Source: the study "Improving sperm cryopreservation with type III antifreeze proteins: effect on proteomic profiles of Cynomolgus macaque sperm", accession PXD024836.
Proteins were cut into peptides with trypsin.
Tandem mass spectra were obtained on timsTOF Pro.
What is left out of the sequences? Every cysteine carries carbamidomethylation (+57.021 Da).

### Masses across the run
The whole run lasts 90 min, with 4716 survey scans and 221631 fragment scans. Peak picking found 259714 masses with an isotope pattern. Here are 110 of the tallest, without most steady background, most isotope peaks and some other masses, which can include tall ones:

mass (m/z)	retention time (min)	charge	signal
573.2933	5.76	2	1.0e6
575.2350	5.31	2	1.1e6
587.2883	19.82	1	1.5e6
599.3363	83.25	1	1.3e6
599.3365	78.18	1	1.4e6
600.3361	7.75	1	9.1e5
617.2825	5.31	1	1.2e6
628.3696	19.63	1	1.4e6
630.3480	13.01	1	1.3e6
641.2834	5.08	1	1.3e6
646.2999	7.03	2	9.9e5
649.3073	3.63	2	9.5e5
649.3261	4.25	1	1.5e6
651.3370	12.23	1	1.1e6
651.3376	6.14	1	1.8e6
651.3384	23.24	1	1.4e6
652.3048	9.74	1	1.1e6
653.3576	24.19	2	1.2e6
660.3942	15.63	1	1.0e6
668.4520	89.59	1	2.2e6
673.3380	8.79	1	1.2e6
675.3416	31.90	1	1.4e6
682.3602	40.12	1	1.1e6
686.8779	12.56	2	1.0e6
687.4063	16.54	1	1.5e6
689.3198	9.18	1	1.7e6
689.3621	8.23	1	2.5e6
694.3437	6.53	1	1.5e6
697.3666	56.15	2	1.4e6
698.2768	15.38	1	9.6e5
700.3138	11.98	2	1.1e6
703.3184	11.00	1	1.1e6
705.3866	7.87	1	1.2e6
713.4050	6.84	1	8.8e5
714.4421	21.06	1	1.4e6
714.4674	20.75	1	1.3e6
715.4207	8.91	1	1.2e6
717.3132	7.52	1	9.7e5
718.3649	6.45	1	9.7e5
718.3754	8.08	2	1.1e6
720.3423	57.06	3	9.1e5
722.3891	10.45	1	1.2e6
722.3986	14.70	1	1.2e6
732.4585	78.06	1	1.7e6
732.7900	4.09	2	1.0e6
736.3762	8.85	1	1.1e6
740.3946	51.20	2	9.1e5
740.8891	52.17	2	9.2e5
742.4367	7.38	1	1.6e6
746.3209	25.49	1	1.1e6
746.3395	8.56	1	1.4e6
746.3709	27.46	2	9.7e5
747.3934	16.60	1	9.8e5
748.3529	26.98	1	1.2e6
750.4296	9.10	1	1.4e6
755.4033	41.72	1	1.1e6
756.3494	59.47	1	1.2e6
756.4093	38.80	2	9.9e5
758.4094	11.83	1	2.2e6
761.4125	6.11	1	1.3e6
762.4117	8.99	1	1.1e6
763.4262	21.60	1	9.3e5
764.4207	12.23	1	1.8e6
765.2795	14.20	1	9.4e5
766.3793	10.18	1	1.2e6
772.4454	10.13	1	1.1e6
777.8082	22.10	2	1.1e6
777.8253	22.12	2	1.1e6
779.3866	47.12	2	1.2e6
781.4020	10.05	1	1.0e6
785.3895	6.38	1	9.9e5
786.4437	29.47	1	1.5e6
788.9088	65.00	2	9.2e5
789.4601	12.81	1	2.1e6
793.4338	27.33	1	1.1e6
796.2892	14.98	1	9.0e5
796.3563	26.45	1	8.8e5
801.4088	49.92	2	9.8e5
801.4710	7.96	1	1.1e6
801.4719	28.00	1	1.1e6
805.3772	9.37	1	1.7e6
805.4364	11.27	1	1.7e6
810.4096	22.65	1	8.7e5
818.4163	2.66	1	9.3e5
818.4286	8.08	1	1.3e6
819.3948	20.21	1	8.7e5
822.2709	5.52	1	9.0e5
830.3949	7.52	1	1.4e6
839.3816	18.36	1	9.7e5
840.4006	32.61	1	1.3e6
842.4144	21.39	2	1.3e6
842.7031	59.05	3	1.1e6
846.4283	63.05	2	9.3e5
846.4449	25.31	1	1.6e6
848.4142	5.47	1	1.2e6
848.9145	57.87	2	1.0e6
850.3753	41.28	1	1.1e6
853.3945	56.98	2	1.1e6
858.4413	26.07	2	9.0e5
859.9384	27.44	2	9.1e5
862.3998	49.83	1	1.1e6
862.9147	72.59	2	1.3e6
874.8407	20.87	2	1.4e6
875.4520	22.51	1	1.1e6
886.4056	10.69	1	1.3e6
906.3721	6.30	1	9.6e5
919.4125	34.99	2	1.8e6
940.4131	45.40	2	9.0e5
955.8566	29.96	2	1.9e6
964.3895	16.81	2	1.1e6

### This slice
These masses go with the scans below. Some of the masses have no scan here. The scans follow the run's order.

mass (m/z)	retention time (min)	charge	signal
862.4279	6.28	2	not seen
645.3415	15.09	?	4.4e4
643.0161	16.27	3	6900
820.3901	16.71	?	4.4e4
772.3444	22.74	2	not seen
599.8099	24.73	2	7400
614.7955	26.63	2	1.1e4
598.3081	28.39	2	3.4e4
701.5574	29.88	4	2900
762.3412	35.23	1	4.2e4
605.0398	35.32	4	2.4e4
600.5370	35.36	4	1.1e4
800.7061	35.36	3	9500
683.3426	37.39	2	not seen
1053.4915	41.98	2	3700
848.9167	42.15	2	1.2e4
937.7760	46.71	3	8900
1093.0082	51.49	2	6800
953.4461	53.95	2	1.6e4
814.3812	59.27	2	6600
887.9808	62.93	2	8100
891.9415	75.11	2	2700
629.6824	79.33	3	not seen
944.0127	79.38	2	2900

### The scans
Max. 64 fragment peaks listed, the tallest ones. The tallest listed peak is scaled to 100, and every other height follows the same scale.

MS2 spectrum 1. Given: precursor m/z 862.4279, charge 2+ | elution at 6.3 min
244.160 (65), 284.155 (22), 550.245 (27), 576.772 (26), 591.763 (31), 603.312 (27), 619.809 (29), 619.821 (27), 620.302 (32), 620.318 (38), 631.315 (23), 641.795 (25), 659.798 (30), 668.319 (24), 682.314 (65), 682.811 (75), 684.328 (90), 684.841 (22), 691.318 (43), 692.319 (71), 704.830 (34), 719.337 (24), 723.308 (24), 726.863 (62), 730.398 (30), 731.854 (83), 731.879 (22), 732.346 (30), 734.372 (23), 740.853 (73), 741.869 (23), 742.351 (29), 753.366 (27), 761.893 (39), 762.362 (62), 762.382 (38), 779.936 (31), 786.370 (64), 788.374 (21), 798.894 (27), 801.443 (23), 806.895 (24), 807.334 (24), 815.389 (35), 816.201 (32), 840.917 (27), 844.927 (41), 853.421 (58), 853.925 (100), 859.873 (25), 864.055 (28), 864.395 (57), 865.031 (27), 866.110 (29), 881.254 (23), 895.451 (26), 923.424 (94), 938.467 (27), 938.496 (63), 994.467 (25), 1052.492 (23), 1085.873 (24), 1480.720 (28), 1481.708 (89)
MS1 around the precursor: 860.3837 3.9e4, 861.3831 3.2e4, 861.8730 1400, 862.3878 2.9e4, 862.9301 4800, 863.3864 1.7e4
Explained peaks: y2 +PK (244.160); y7 (730.398); y8 +A (801.443); y9 +H (938.496); y11++ +YH (619.821); y12++ +E (684.328); y14++ +GV (762.382); b7 (786.370); b8 +H (923.424); b9 +A (994.467); b11++ +GT (576.772); b13++ +QT (691.318); b14 +V (1480.720); b14++ (740.853); y14-H2O++ (753.366); b6-H2O (631.315); b13-H2O++ (682.314); b13-NH3++ (682.811); b14-H2O++ (731.854); b14-NH3++ (732.346); prec-H2O++ (853.421); prec-NH3++ (853.925); y11++ 13C (620.318)
Ranking:
* VTGVEYHHAGTQTVPK (0.99)

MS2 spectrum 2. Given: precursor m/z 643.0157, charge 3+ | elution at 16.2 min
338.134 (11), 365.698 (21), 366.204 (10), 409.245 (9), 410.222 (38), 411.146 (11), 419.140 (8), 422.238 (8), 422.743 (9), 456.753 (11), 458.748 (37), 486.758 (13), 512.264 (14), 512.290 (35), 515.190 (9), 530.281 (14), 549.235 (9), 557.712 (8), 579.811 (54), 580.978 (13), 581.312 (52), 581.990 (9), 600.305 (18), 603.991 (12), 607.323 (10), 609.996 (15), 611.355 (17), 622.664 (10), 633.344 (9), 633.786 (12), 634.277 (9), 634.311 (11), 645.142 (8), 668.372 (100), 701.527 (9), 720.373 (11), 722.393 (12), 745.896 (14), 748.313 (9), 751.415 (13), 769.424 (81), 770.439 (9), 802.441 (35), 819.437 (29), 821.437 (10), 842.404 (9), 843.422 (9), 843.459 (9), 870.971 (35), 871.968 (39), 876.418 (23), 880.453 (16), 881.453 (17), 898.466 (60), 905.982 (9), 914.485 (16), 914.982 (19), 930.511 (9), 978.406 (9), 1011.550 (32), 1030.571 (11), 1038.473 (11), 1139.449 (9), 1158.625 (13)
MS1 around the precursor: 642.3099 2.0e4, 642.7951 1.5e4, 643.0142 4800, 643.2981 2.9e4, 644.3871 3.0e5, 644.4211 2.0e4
Explained peaks: y4 (512.290); y5 +V (611.355); y6 +G (668.372); y7 +T (769.424); y8 +E (898.466); y9 +L (1011.550); y13++ (745.896); y14++ +L (802.441); y15++ +H (870.971); y15+++ (580.978); y16++ +S (914.485); y16+++ (609.996); b7 (819.437); b7++ (410.222); b8++ +P (458.748); b10 +LE (1158.625); b10++ (579.811); y7-H2O (751.415); y8-H2O (880.453); y8-H2O 13C (881.453); y16++ 13C (914.982)
Ranking:
* VSHLRPEPLETGVSHLR (0.99)

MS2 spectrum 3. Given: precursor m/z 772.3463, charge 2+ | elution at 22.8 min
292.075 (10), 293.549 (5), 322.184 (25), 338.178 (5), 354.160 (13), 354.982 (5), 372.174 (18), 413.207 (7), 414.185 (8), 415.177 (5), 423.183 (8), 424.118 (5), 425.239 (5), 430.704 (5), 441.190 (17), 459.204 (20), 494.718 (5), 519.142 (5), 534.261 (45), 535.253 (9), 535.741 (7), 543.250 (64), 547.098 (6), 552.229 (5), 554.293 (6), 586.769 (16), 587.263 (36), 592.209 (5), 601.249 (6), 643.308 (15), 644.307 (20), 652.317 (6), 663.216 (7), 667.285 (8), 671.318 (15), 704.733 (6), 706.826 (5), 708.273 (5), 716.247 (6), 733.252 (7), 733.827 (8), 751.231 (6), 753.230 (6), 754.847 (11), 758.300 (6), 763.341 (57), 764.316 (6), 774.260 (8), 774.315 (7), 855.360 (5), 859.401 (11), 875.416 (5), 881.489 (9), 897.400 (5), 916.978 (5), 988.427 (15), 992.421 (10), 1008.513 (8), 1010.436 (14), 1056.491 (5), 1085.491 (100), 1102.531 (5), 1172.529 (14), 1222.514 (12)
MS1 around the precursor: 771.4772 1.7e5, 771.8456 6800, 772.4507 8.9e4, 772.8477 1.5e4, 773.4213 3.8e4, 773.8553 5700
Explained peaks: y2 +FR (322.184); y4 +PD (534.261); y5 +H (671.318); y7 +ST (859.401); y8 +E (988.427); y8++ (494.718); y9 +P (1085.491); y9++ (543.250); y10 +S (1172.529); y10++ (586.769); y11++ +L (643.308); b3 +EEL (372.174); b4 +S (459.204); b9 (1010.436); b11 +PD (1222.514); b3-H2O (354.160); b4-H2O (441.190); b6-H2O (667.285); b8-H2O (855.360); b9-H2O (992.421); prec-H2O++ (763.341); int. PEST (415.177)
Ranking:
* EELSPESTHPDFR (0.99)

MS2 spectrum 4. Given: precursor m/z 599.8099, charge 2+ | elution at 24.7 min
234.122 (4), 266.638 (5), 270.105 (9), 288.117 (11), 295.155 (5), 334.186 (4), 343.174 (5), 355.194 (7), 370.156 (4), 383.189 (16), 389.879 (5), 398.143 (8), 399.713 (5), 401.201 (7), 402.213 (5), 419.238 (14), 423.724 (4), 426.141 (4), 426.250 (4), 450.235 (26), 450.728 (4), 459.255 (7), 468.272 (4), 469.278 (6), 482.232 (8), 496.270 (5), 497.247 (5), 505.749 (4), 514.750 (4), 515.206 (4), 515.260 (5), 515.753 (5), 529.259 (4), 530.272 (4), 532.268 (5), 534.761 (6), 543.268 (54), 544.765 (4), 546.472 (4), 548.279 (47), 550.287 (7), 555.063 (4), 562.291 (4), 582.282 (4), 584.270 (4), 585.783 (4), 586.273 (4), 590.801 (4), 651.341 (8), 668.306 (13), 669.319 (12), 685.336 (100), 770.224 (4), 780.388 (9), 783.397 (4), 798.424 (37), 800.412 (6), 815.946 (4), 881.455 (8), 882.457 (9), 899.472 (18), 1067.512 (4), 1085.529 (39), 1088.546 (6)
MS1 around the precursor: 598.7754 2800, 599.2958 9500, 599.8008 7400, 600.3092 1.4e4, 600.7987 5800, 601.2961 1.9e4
Explained peaks: y3 +MLR (419.238); y4 +E (548.279); y5 +H (685.336); y5++ (343.174); y6 +L (798.424); y6++ (399.713); y7 +T (899.472); y7++ (450.235); y8++ +E (514.750); y9 +G (1085.529); y9++ (543.268); b4 (401.201); b6 +LH (651.341); b7 +E (780.388); y3-NH3 (402.213); y4-H2O (530.272); y5-NH3 (668.306); y7-H2O (881.455); y7-NH3 (882.457); y8-H2O++ (505.749); y9-H2O (1067.512); y9-NH3++ (534.761); b4-H2O (383.189); b5-H2O (496.270); prec-H2O++ (590.801); int. GET-H2O (270.105); int. GET (288.117); int. HEM (398.143)
Ranking:
* IGETLHEMLR (0.99)

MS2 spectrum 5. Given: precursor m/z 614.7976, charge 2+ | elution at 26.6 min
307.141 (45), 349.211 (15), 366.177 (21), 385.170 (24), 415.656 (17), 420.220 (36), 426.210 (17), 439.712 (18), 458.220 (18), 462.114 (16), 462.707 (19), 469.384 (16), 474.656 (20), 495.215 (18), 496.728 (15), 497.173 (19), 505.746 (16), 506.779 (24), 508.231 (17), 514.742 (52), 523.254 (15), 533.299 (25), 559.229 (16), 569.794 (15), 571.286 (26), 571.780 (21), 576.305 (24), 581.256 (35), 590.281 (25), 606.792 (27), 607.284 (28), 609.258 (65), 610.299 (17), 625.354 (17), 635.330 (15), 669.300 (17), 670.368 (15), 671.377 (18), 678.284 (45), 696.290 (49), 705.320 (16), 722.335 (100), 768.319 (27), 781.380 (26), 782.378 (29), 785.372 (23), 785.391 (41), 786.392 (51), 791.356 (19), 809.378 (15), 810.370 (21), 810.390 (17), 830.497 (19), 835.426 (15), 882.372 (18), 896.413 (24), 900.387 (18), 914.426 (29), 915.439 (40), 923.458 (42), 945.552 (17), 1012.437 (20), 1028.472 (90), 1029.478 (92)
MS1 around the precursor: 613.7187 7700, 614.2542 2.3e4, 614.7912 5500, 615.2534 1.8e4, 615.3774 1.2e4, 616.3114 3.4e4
Explained peaks: y2 +CK (307.141); y3 +L (420.220); y4 +L (533.299); y5 +H (670.368); y6 +D (785.391); y7 +E (914.426); y8 +N (1028.472); y8++ (514.742); y9++ +L (571.286); b5 (559.229); b6 +H (696.290); b7 +L (809.378); y7-H2O (896.413); y8-H2O++ (505.746); b6-H2O (678.284); b7-H2O (791.356); a7 (781.380); int. DHL (366.177); int. EDHL (495.215); y8 13C (1029.478)
Ranking:
* SLNEDHLLCK (0.99)

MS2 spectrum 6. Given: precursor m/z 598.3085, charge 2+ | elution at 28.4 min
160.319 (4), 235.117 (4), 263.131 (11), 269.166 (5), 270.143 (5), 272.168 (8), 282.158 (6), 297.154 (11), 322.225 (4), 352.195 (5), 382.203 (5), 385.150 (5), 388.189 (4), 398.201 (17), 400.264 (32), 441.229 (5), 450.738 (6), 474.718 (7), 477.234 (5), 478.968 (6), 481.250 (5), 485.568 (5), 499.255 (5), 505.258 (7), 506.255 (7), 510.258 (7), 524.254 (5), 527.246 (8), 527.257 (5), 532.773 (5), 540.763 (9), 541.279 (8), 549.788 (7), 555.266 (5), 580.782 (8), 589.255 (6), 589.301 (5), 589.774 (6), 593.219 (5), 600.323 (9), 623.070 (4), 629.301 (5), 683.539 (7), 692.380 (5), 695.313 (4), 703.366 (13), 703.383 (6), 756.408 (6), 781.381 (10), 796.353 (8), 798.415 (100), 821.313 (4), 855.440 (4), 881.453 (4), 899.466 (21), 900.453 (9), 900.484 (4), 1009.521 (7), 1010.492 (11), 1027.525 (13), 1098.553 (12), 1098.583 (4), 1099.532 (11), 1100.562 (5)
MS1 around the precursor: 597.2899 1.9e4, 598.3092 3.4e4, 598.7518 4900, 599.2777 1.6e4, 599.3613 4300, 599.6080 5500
Explained peaks: y2 +PR (272.168); y3 +K (400.264); y6 +PWD (798.415); y7 +T (899.466); y8 +Q (1027.525); y9 +A (1098.553); y9++ (549.788); b3 +PAQ (297.154); b4 +T (398.201); b7 +PWD (796.353); y6-NH3 (781.381); y7-H2O (881.453); y7-H2O++ (441.229); y8-H2O (1009.521); y8-NH3 (1010.492); y8-H2O++ (505.258); y9-NH3++ (541.279); b5-H2O (477.234); prec-H2O++ (589.301); int. PWDK (527.257)
Ranking:
* PAQTPWDKPR (0.99)

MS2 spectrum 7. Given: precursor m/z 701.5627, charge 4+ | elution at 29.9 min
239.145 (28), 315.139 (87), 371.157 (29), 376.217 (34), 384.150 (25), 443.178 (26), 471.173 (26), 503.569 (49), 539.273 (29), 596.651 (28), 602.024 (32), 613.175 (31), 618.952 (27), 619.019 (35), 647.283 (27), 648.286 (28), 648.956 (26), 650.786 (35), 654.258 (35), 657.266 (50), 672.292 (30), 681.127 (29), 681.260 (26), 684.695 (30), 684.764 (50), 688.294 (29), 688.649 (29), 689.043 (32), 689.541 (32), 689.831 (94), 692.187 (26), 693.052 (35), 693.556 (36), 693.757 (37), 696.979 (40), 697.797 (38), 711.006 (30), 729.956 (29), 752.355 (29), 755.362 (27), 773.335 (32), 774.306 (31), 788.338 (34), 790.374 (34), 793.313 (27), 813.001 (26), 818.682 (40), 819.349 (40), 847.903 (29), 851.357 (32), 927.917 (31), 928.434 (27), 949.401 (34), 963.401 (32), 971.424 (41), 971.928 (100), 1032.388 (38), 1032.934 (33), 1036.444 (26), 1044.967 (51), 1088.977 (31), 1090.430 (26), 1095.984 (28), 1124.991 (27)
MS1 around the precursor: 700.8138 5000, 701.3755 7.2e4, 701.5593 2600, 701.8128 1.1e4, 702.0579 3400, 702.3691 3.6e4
Explained peaks: y3 +TQK (376.217); y4 +Y (539.273); y6 +NH (790.374); y12+++ (503.569); y14++ +SV (847.903); y15++ +C (927.917); y15+++ (618.952); y16++ +S (971.424); y17++ +F (1044.967); y17+++ (696.979); b2 +WQ (315.139); b8 (949.401); y17-NH3++ (1036.444)
Ranking:
* WQQGNTFSCSVMHEALHNHYTQK (0.90)

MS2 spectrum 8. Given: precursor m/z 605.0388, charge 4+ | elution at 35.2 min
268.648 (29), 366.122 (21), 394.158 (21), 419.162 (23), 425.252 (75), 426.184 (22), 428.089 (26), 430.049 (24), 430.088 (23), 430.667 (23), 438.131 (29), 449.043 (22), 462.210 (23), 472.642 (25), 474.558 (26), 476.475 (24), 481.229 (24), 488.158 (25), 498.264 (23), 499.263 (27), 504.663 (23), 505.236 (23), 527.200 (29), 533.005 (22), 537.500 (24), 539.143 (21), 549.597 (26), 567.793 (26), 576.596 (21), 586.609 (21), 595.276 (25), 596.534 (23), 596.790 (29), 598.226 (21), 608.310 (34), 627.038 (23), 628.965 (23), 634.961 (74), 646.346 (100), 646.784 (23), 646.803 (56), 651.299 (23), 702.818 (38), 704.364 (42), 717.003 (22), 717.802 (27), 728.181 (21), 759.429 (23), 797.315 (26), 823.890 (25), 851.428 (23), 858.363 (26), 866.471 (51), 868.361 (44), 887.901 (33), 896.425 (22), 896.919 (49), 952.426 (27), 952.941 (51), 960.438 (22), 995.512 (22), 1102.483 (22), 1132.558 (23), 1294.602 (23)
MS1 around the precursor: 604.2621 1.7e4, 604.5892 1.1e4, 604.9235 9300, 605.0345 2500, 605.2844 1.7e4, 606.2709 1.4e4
Explained peaks: y3 +HLR (425.252); y7 (866.471); y8 +E (995.512); y9 +H (1132.558); y10++ +C (646.803); y14++ (896.425); y15++ +Q (960.438); b4 (498.264); y4-NH3++ (268.648); y14-NH3++ (887.901); b4-NH3 (481.229); b5-H2O (608.310); b11-H2O++ (702.818)
Ranking:
* QQQLQEELQCHEAELQHLR (0.90)

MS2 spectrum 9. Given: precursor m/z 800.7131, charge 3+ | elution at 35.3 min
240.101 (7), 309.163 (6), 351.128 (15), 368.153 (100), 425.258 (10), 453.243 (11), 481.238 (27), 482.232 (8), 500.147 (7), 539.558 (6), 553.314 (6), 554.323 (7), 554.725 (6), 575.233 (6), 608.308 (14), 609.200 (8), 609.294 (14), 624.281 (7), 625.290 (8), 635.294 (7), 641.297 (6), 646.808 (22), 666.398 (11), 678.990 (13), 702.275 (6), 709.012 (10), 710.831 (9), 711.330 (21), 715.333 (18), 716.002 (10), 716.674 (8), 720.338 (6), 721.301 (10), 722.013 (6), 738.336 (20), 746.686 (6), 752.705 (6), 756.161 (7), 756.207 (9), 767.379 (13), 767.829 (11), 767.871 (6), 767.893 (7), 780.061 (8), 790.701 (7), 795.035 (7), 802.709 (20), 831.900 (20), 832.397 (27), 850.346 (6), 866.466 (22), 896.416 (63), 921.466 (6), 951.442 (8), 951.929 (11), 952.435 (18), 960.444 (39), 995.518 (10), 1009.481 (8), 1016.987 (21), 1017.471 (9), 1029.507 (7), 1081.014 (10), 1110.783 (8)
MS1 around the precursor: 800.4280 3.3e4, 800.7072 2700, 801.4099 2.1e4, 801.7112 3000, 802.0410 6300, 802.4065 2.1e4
Compared with scan 8, this peptide measures about 17.01 Da lighter. The peaks in common include scan 8's y3, y7, y8, y10++, y14++ and y15++.
Explained peaks: y3 +HLR (425.258); y4 +Q (553.314); y5 +L (666.398); y7 +AE (866.466); y8 +E (995.518); y10++ +CH (646.808); y11++ +Q (710.831); y12++ +L (767.379); y13++ +E (831.900); y14++ +E (896.416); y15++ +Q (960.444); y16++ +L (1016.987); y17++ +Q (1081.014); b3 +[Gln->pyro-Glu]-QQQ (368.153); b4 +L (481.238); b5 +Q (609.294); b6 +E (738.336); b12++ (767.829); y15-H2O++ (951.442); y15-NH3++ (951.929); b3-NH3 (351.128); b6-NH3 (721.301); b7-NH3 (850.346); a4 (453.243); prec-NH3+++ (795.035); y13++ 13C (832.397); y15-NH3++ 13C (952.435)
Ranking:
* [Gln->pyro-Glu]-QQQLQEELQCHEAELQHLR (0.99)

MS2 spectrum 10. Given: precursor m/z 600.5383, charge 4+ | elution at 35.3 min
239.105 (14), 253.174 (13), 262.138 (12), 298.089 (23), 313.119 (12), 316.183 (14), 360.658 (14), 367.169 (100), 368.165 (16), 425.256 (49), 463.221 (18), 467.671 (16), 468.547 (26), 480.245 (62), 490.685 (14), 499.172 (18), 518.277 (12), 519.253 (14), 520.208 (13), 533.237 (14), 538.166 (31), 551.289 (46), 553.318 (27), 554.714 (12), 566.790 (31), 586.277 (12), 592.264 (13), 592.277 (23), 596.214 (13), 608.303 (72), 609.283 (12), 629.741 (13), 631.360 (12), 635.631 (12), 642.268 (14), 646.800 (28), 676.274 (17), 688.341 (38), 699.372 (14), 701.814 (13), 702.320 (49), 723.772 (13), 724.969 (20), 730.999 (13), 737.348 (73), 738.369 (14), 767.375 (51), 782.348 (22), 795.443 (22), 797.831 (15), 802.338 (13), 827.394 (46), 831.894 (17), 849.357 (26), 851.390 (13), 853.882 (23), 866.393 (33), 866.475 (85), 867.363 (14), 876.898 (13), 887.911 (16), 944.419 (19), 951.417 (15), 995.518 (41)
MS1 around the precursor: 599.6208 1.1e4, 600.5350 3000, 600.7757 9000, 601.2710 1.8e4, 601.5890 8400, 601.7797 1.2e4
Compared with scan 8, the neutral mass is about 18.00 Da lighter. Recurring here: scan 8's y3, y7, y8 and y10++.
Explained peaks: y3 +HLR (425.256); y4 +Q (553.318); y6 +EL (795.443); y7 +A (866.475); y8 +E (995.518); y9++ +H (566.790); y10++ +C (646.800); y12++ +LQ (767.375); y13++ +E (831.894); b6 (737.348); b7 +E (866.393); b14++ (867.363); y11-NH3++ (702.320); b3-H2O (367.169); b4-H2O (480.245); b5-H2O (608.303); b5-NH3 (609.283); b7-NH3 (849.357)
Ranking:
* QQQLQE[Dehydrated]ELQCHEAELQHLR (0.65)
* QQQLQEE[Dehydrated]LQCHEAELQHLR (0.15)
* anything else (0.20)
These differ only in where the modification sits.

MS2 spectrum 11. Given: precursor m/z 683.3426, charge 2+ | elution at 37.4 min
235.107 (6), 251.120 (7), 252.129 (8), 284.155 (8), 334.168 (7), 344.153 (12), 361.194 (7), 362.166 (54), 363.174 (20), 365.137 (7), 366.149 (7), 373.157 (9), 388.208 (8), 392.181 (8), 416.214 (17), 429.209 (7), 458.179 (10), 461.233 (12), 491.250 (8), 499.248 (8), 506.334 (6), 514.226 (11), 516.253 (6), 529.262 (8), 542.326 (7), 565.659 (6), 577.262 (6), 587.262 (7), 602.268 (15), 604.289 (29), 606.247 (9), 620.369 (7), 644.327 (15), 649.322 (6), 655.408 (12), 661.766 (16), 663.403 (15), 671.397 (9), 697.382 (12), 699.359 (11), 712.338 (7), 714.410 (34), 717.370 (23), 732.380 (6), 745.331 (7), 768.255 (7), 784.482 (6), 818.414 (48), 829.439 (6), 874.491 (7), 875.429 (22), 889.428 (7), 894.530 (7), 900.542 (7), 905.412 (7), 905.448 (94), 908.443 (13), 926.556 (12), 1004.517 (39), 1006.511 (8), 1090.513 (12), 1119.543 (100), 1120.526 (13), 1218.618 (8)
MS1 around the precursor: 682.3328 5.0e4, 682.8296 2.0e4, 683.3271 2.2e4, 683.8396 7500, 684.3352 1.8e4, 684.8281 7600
Explained peaks: y5 (604.289); y6 +L (717.370); y7 +T (818.414); y8 +S (905.448); y9 +V (1004.517); y10 +D (1119.543); y11 +V (1218.618); b3 +FVD (362.166); b4 +V (461.233); b6 +ST (649.322); y5-NH3 (587.262); y6-H2O (699.359); b3-H2O (344.153); a3 (334.168)
Ranking:
* FVDVSTLNVEDK (0.99)

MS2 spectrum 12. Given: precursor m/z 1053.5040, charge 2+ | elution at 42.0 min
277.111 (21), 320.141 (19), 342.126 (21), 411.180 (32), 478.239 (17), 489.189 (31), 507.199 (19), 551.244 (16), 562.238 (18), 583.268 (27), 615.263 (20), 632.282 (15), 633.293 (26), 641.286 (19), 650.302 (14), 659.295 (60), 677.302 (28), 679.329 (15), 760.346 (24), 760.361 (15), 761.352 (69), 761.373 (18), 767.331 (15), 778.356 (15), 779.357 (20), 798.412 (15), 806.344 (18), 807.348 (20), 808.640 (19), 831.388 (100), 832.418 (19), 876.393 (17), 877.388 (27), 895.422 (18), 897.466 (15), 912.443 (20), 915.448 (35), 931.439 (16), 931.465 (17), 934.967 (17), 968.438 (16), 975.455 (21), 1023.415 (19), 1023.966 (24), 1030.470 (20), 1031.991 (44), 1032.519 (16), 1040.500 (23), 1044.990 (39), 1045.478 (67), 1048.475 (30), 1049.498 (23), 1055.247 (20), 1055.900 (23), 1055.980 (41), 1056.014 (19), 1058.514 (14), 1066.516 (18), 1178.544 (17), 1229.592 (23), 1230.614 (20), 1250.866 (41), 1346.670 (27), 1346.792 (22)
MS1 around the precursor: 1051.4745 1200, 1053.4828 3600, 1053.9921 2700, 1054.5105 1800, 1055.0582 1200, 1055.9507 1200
Explained peaks: y6 (760.361); y7 +A (831.388); y9 +QV (1058.514); y10 +K[Carbamyl] (1229.592); y16++ (915.448); b2 +EF (277.111); b4 +TE (507.199); b6 +AV (677.302); b7 +E (806.344); b8 +A (877.388); b9 +K[Carbamyl] (1048.475); b12 +QVA (1346.670); y5-NH3 (615.263); y8-H2O (912.443); y9-H2O (1040.500); b4-H2O (489.189); b6-H2O (659.295); b9-H2O (1030.470); a7 (778.356); prec-NH3++ (1044.990)
Ranking:
* EFTEAVEAK[Carbamyl]QVAQQEAER (0.30)
* anything else (0.70)

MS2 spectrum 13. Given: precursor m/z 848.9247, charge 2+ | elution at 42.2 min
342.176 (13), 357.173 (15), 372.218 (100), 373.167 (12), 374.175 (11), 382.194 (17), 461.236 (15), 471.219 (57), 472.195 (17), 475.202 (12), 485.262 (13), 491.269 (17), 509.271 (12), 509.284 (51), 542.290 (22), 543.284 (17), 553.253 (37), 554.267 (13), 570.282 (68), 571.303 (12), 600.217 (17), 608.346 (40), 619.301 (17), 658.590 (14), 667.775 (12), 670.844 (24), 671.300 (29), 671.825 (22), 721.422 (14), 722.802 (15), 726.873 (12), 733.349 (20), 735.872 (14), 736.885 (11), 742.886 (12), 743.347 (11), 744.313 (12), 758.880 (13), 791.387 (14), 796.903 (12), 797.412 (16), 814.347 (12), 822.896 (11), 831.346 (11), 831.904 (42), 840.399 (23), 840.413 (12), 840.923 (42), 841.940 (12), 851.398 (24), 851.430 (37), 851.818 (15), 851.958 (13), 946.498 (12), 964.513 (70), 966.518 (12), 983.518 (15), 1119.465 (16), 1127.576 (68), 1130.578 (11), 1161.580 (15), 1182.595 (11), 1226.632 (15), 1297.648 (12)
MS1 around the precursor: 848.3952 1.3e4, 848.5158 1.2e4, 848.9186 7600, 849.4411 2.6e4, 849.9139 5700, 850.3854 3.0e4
Explained peaks: y3 +PQK (372.218); y4 +H (509.284); y5 +V (608.346); y6 +I (721.422); y8 +DQ (964.513); y9 +Y (1127.576); y10 +V (1226.632); y11++ +N (670.844); b3 +NLE (357.173); b4 +N (471.219); b5 +V (570.282); b6 +Y (733.349); y4-H2O (491.269); y8-H2O (946.498); b5-NH3 (553.253); b7-NH3 (831.346); a5 (542.290); prec-NH3++ (840.413)
Ranking:
* NLENVYDQIVHPQK (0.99)

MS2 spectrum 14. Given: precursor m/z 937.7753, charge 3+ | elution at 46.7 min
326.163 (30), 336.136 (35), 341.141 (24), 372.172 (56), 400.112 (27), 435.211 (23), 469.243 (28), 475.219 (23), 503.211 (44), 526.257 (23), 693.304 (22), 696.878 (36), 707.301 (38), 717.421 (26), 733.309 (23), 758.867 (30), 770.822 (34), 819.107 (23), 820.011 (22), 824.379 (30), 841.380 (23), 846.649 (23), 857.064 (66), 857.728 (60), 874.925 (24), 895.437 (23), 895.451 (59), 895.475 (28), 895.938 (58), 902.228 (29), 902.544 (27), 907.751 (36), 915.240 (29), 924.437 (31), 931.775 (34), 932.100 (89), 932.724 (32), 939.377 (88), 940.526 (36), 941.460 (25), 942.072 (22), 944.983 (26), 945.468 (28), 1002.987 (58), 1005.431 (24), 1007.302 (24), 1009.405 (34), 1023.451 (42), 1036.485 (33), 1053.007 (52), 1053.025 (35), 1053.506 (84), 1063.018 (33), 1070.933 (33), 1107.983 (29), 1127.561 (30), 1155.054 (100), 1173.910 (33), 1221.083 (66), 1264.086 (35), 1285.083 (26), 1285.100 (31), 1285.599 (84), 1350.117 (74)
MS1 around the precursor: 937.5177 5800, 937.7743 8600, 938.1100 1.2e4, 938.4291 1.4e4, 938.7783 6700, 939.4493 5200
Explained peaks: y12++ (696.878); y16++ (895.451); y17++ +V (944.983); y19++ +TD (1053.025); y21++ +GF (1155.054); y23++ +EM (1285.100); y23+++ (857.064); b3 +LEE (372.172); b4 +M (503.211); b6 +GF (707.301); b19++ (1036.485); y9-NH3++ (526.257); a4 (475.219); prec-H2O+++ (931.775); prec-NH3+++ (932.100); int. MGF (336.136); int. PEN (341.141); y23++ 13C (1285.599)
Ranking:
* LEEMGFTDVGPENKPVSLQETYEAK (0.90)

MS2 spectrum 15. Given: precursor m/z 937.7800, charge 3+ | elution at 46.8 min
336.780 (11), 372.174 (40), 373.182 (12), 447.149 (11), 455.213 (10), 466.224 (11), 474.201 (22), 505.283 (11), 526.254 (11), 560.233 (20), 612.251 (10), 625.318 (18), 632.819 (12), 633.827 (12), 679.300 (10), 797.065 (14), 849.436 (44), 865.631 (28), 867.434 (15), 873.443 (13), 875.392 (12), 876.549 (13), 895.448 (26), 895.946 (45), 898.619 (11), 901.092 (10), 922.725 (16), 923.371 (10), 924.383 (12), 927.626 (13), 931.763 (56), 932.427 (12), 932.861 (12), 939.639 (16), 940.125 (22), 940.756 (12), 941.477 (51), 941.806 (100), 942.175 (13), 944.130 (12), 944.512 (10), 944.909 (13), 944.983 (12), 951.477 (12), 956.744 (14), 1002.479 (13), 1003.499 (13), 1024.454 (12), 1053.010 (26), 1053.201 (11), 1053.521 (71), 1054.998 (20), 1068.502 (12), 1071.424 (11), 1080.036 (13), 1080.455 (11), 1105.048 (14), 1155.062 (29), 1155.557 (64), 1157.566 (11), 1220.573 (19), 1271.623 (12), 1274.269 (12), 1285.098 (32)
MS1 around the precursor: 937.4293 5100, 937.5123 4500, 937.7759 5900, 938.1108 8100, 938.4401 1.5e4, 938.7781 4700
Same precursor as scan 14 and at about the same time. The peaks in common include scan 14's b3, y16++, y17++, y19++, y21++ and y23++.
Explained peaks: y9 (1068.502); y11++ +PV (632.819); y16++ (895.448); y17++ +V (944.983); y18++ +D (1002.479); y19++ +T (1053.010); y21++ +GF (1155.062); y22++ +M (1220.573); y23++ +E (1285.098); b3 +LEE (372.174); b5 +MG (560.233); b8 +FTD (923.371); y9-NH3++ (526.254); prec-H2O+++ (931.763); int. EEMG (447.149); y16++ 13C (895.946); y21++ 13C (1155.557)
Ranking:
* LEEMGFTDVGPENKPVSLQETYEAK (0.90)

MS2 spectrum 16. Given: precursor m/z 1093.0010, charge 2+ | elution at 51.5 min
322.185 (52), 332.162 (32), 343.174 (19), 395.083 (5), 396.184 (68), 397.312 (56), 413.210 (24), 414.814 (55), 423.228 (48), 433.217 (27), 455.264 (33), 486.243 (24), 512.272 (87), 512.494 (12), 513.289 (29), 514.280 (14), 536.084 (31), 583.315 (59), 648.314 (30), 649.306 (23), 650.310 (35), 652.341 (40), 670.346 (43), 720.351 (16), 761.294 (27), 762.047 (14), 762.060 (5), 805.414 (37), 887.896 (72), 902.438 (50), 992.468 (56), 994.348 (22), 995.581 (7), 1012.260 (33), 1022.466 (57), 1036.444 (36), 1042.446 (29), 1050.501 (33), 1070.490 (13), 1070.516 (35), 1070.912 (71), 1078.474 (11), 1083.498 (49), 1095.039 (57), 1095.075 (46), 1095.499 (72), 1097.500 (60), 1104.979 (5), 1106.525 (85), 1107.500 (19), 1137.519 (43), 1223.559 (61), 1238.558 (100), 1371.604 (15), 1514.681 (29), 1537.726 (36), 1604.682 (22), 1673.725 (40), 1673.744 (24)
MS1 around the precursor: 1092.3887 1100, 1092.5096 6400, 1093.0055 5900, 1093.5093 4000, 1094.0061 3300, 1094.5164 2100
Explained peaks: y2 +FR (322.185); y4 +YY (648.314); y8 (1050.501); y9 +G (1107.500); y10 +M (1238.558); y14 (1673.725); b5 (413.210); b7 +VA (583.315); b8 +S (670.346); b16 (1537.726); b5-NH3 (396.184); b8-H2O (652.341)
Ranking:
* AAQAAVASYNMGSDSLYYFR (0.50)
* AAQAAVASYNMGSNSLYYFR at M+1 (0.35)
Different peptides fit this precursor.

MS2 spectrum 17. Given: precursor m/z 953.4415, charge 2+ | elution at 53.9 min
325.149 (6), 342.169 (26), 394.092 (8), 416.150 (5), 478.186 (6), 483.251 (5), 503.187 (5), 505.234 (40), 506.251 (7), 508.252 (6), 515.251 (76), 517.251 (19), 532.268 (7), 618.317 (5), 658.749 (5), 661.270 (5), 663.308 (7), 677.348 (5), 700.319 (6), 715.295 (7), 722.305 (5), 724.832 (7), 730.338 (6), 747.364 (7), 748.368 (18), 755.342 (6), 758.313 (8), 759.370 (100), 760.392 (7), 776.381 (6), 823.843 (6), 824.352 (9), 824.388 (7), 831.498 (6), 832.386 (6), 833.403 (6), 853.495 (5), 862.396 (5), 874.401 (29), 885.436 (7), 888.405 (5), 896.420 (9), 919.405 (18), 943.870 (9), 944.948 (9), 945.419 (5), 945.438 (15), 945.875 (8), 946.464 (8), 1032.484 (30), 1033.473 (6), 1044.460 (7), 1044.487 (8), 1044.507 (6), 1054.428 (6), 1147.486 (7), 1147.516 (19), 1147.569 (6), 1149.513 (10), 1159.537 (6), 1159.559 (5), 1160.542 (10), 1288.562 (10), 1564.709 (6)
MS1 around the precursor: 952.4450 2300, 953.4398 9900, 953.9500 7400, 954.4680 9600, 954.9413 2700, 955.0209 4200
Explained peaks: y5 (515.251); y7 +PF (759.370); y8 +D (874.401); y10 +GL (1044.507); y11 +D (1159.537); y12 +E (1288.562); y14 +YL (1564.709); y15++ +V (832.386); y16++ +Q (896.420); b3 +NQV (342.169); b4 +Y (505.234); b5 +L (618.317); b6 +E (747.364); b7 +D (862.396); b8 +G (919.405); b9 +L (1032.484); b10 +D (1147.516); b3-NH3 (325.149); b6-NH3 (730.338)
Ranking:
* NQVYLEDGLDPFPGEGR (0.99)

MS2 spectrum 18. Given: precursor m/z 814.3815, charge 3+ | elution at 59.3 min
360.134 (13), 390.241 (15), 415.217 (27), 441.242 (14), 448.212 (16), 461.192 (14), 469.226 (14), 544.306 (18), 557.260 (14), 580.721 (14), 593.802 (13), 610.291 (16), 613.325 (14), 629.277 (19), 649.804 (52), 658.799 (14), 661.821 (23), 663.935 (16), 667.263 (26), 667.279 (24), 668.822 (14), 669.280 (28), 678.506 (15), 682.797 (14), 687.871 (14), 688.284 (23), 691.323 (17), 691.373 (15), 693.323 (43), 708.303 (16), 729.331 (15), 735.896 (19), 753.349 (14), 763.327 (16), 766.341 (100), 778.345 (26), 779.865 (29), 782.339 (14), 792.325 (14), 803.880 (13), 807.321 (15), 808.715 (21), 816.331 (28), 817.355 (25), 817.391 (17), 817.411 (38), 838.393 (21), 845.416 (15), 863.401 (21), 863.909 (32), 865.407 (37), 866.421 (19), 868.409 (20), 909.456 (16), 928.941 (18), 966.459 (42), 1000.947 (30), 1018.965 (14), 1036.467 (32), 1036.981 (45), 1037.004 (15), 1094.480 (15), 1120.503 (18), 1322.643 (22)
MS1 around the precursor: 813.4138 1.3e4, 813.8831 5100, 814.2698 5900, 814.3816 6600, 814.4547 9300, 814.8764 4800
Explained peaks: y6 (667.279); y7 +V (766.341); y8 +V (865.407); y9 +T (966.459); y16++ (863.401); y17++ +M (928.941); y19++ +GS (1000.947); y20++ +A (1036.467); b5 (441.242); b9 (817.391); y15-H2O++ (803.880); y22-NH3++ (1120.503); prec-NH3+++ (808.715); y16++ 13C (863.909)
Ranking:
* AIGQAGSMTSLEDTLTVVTADHSH (0.90)

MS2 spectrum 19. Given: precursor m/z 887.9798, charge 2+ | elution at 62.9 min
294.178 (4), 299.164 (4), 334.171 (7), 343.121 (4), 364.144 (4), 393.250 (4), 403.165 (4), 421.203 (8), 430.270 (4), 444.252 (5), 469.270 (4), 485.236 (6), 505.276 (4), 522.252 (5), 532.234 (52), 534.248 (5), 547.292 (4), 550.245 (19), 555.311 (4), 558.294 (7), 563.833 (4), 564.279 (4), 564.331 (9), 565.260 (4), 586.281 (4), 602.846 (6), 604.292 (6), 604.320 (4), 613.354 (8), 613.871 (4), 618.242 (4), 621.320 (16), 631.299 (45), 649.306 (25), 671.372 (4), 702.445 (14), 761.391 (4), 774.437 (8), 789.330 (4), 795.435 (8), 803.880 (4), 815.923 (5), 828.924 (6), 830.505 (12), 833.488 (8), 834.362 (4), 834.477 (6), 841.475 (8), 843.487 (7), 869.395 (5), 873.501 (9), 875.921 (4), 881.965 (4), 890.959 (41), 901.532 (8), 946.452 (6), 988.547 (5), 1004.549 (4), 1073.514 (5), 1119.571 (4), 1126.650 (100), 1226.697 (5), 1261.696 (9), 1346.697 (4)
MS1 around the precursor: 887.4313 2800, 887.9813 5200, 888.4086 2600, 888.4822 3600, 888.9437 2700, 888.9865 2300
Explained peaks: y2 +FK (294.178); y3 +V (393.250); y6 +PVL (702.445); y7 +Q (830.505); y8 +A (901.532); y10 +PQ (1126.650); y10++ (563.833); y11++ +V (613.354); b3 +SVF (334.171); b4 +S (421.203); b5 +E (550.245); b6 +V (649.306); b10 (1073.514); y10-NH3++ (555.311); b5-H2O (532.234); b6-H2O (631.299); a5 (522.252); a6 (621.320); int. FSE (364.144)
Ranking:
* SVFSEVPQAQPVLVFK (0.99)

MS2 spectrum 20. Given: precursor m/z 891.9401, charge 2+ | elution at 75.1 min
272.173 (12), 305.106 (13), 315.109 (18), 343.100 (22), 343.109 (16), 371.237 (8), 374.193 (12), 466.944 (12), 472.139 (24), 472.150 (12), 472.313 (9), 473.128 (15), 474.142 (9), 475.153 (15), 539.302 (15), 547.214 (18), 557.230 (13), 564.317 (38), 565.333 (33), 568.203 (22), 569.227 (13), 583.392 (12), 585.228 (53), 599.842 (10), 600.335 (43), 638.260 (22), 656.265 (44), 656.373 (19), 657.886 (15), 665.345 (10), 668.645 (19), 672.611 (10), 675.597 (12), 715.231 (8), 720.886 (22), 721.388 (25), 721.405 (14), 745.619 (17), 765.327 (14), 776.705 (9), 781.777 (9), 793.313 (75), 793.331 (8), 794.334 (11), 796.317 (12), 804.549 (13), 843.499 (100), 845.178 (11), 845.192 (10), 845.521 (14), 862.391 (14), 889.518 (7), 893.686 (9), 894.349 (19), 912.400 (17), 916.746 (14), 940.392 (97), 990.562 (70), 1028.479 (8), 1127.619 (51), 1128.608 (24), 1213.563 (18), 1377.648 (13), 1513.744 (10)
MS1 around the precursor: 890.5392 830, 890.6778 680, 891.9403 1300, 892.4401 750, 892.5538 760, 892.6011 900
Explained peaks: y2 +PR (272.173); y3 +V (371.237); y5 +IV (583.392); y7 +PY (843.499); y8 +F (990.562); y9 +H (1127.619); y9++ (564.317); y10++ +A (599.842); y11++ +L (656.373); y12++ +E (720.886); b3 +CAQ[Ammonia-loss] (343.109); b4 +E (472.150); b5 +L (585.228); b6 +A (656.265); b7 +H (793.331); b8 +F (940.392); b5-NH3 (568.203); b6-H2O (638.260); a3 (315.109); a5 (557.230); a7 (765.327); a8 (912.400); y12++ 13C (721.388)
Ranking:
* CAQ[Ammonia-loss]ELAHFPYIVVPR (0.75)
* anything else (0.25)

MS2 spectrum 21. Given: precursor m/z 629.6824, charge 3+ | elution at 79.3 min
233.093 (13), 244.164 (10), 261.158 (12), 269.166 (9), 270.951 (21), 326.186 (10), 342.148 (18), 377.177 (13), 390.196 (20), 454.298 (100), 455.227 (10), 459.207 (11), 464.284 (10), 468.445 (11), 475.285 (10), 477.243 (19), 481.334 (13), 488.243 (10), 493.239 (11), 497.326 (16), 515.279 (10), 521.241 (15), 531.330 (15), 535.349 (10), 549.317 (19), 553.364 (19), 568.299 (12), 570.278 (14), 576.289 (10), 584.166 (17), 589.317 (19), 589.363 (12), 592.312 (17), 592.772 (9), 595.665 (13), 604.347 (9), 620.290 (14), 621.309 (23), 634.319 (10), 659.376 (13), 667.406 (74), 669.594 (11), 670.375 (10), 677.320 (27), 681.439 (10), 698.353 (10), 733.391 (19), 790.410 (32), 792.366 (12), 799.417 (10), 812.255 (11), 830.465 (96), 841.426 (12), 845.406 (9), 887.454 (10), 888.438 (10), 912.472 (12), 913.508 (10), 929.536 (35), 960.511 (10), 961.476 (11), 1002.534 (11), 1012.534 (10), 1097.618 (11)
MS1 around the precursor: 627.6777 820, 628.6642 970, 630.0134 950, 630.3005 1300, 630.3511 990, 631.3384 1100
Explained peaks: y2 +PK (244.164); y4 +PL (454.298); y5 +V (553.364); y6 +N (667.406); y7 +Y (830.465); y8 +V (929.536); y10 +PA (1097.618); y10++ (549.317); b2 +LF (261.158); b3 +E (390.196); b4 +M (521.241); b6 +VL (733.391); b7 +G (790.410); b8 +P (887.454); a4 (493.239); int. VYN (377.177)
Ranking:
* LFEMVLGPAVYNVPLPK (0.99)

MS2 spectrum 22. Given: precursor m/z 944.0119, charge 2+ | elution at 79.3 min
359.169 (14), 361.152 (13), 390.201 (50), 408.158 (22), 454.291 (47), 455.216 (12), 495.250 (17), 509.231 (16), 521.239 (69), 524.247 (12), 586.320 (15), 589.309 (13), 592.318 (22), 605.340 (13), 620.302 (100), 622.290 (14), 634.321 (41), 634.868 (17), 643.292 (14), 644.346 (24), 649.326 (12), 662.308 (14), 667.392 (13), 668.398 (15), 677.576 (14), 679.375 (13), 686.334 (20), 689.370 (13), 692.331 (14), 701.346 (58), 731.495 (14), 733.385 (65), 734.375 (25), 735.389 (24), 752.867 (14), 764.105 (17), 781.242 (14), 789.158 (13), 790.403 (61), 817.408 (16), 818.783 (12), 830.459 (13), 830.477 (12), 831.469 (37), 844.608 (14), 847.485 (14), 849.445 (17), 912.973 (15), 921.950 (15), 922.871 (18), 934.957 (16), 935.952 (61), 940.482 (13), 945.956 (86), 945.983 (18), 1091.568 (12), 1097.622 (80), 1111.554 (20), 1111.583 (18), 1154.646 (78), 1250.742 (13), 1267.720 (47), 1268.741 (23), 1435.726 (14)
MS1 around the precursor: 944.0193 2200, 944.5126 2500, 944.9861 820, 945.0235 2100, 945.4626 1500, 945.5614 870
Same neutral mass as scan 21, at another charge and at about the same time. Recurring here: that scan's b3, b4, b6, b7, y4, y7 and y10.
Explained peaks: y4 (454.291); y7 +YNV (830.477); y10 +PAV (1097.622); y11 +G (1154.646); y12 +L (1267.720); b3 +LFE (390.201); b4 +M (521.239); b5 +V (620.302); b6 +L (733.385); b7 +G (790.403); b9-H2O (940.482)
Ranking:
* LFEMVLGPAVYNVPLPK (0.90)

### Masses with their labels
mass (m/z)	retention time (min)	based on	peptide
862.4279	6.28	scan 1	VTGVEYHHAGTQTVPK
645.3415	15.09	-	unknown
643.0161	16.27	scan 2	VSHLRPEPLETGVSHLR
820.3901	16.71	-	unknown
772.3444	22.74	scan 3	EELSPESTHPDFR
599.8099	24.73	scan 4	IGETLHEMLR
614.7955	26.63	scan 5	SLNEDHLLCK
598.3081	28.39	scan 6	PAQTPWDKPR
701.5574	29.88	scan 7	WQQGNTFSCSVMHEALHNHYTQK
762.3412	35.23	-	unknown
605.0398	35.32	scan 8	QQQLQEELQCHEAELQHLR
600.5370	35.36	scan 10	QQQLQE[Dehydrated]ELQCHEAELQHLR (uncertain)
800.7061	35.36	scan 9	[Gln->pyro-Glu]-QQQLQEELQCHEAELQHLR
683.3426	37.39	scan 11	FVDVSTLNVEDK
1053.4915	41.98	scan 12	EFTEAVEAK[Carbamyl]QVAQQEAER (only a guess)
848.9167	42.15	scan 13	NLENVYDQIVHPQK
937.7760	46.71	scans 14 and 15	LEEMGFTDVGPENKPVSLQETYEAK
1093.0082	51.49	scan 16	AAQAAVASYNMGSDSLYYFR (uncertain)
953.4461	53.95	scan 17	NQVYLEDGLDPFPGEGR
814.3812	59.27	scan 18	AIGQAGSMTSLEDTLTVVTADHSH
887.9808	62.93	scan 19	SVFSEVPQAQPVLVFK
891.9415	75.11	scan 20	CAQ[Ammonia-loss]ELAHFPYIVVPR (uncertain)
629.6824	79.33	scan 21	LFEMVLGPAVYNVPLPK
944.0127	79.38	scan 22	LFEMVLGPAVYNVPLPK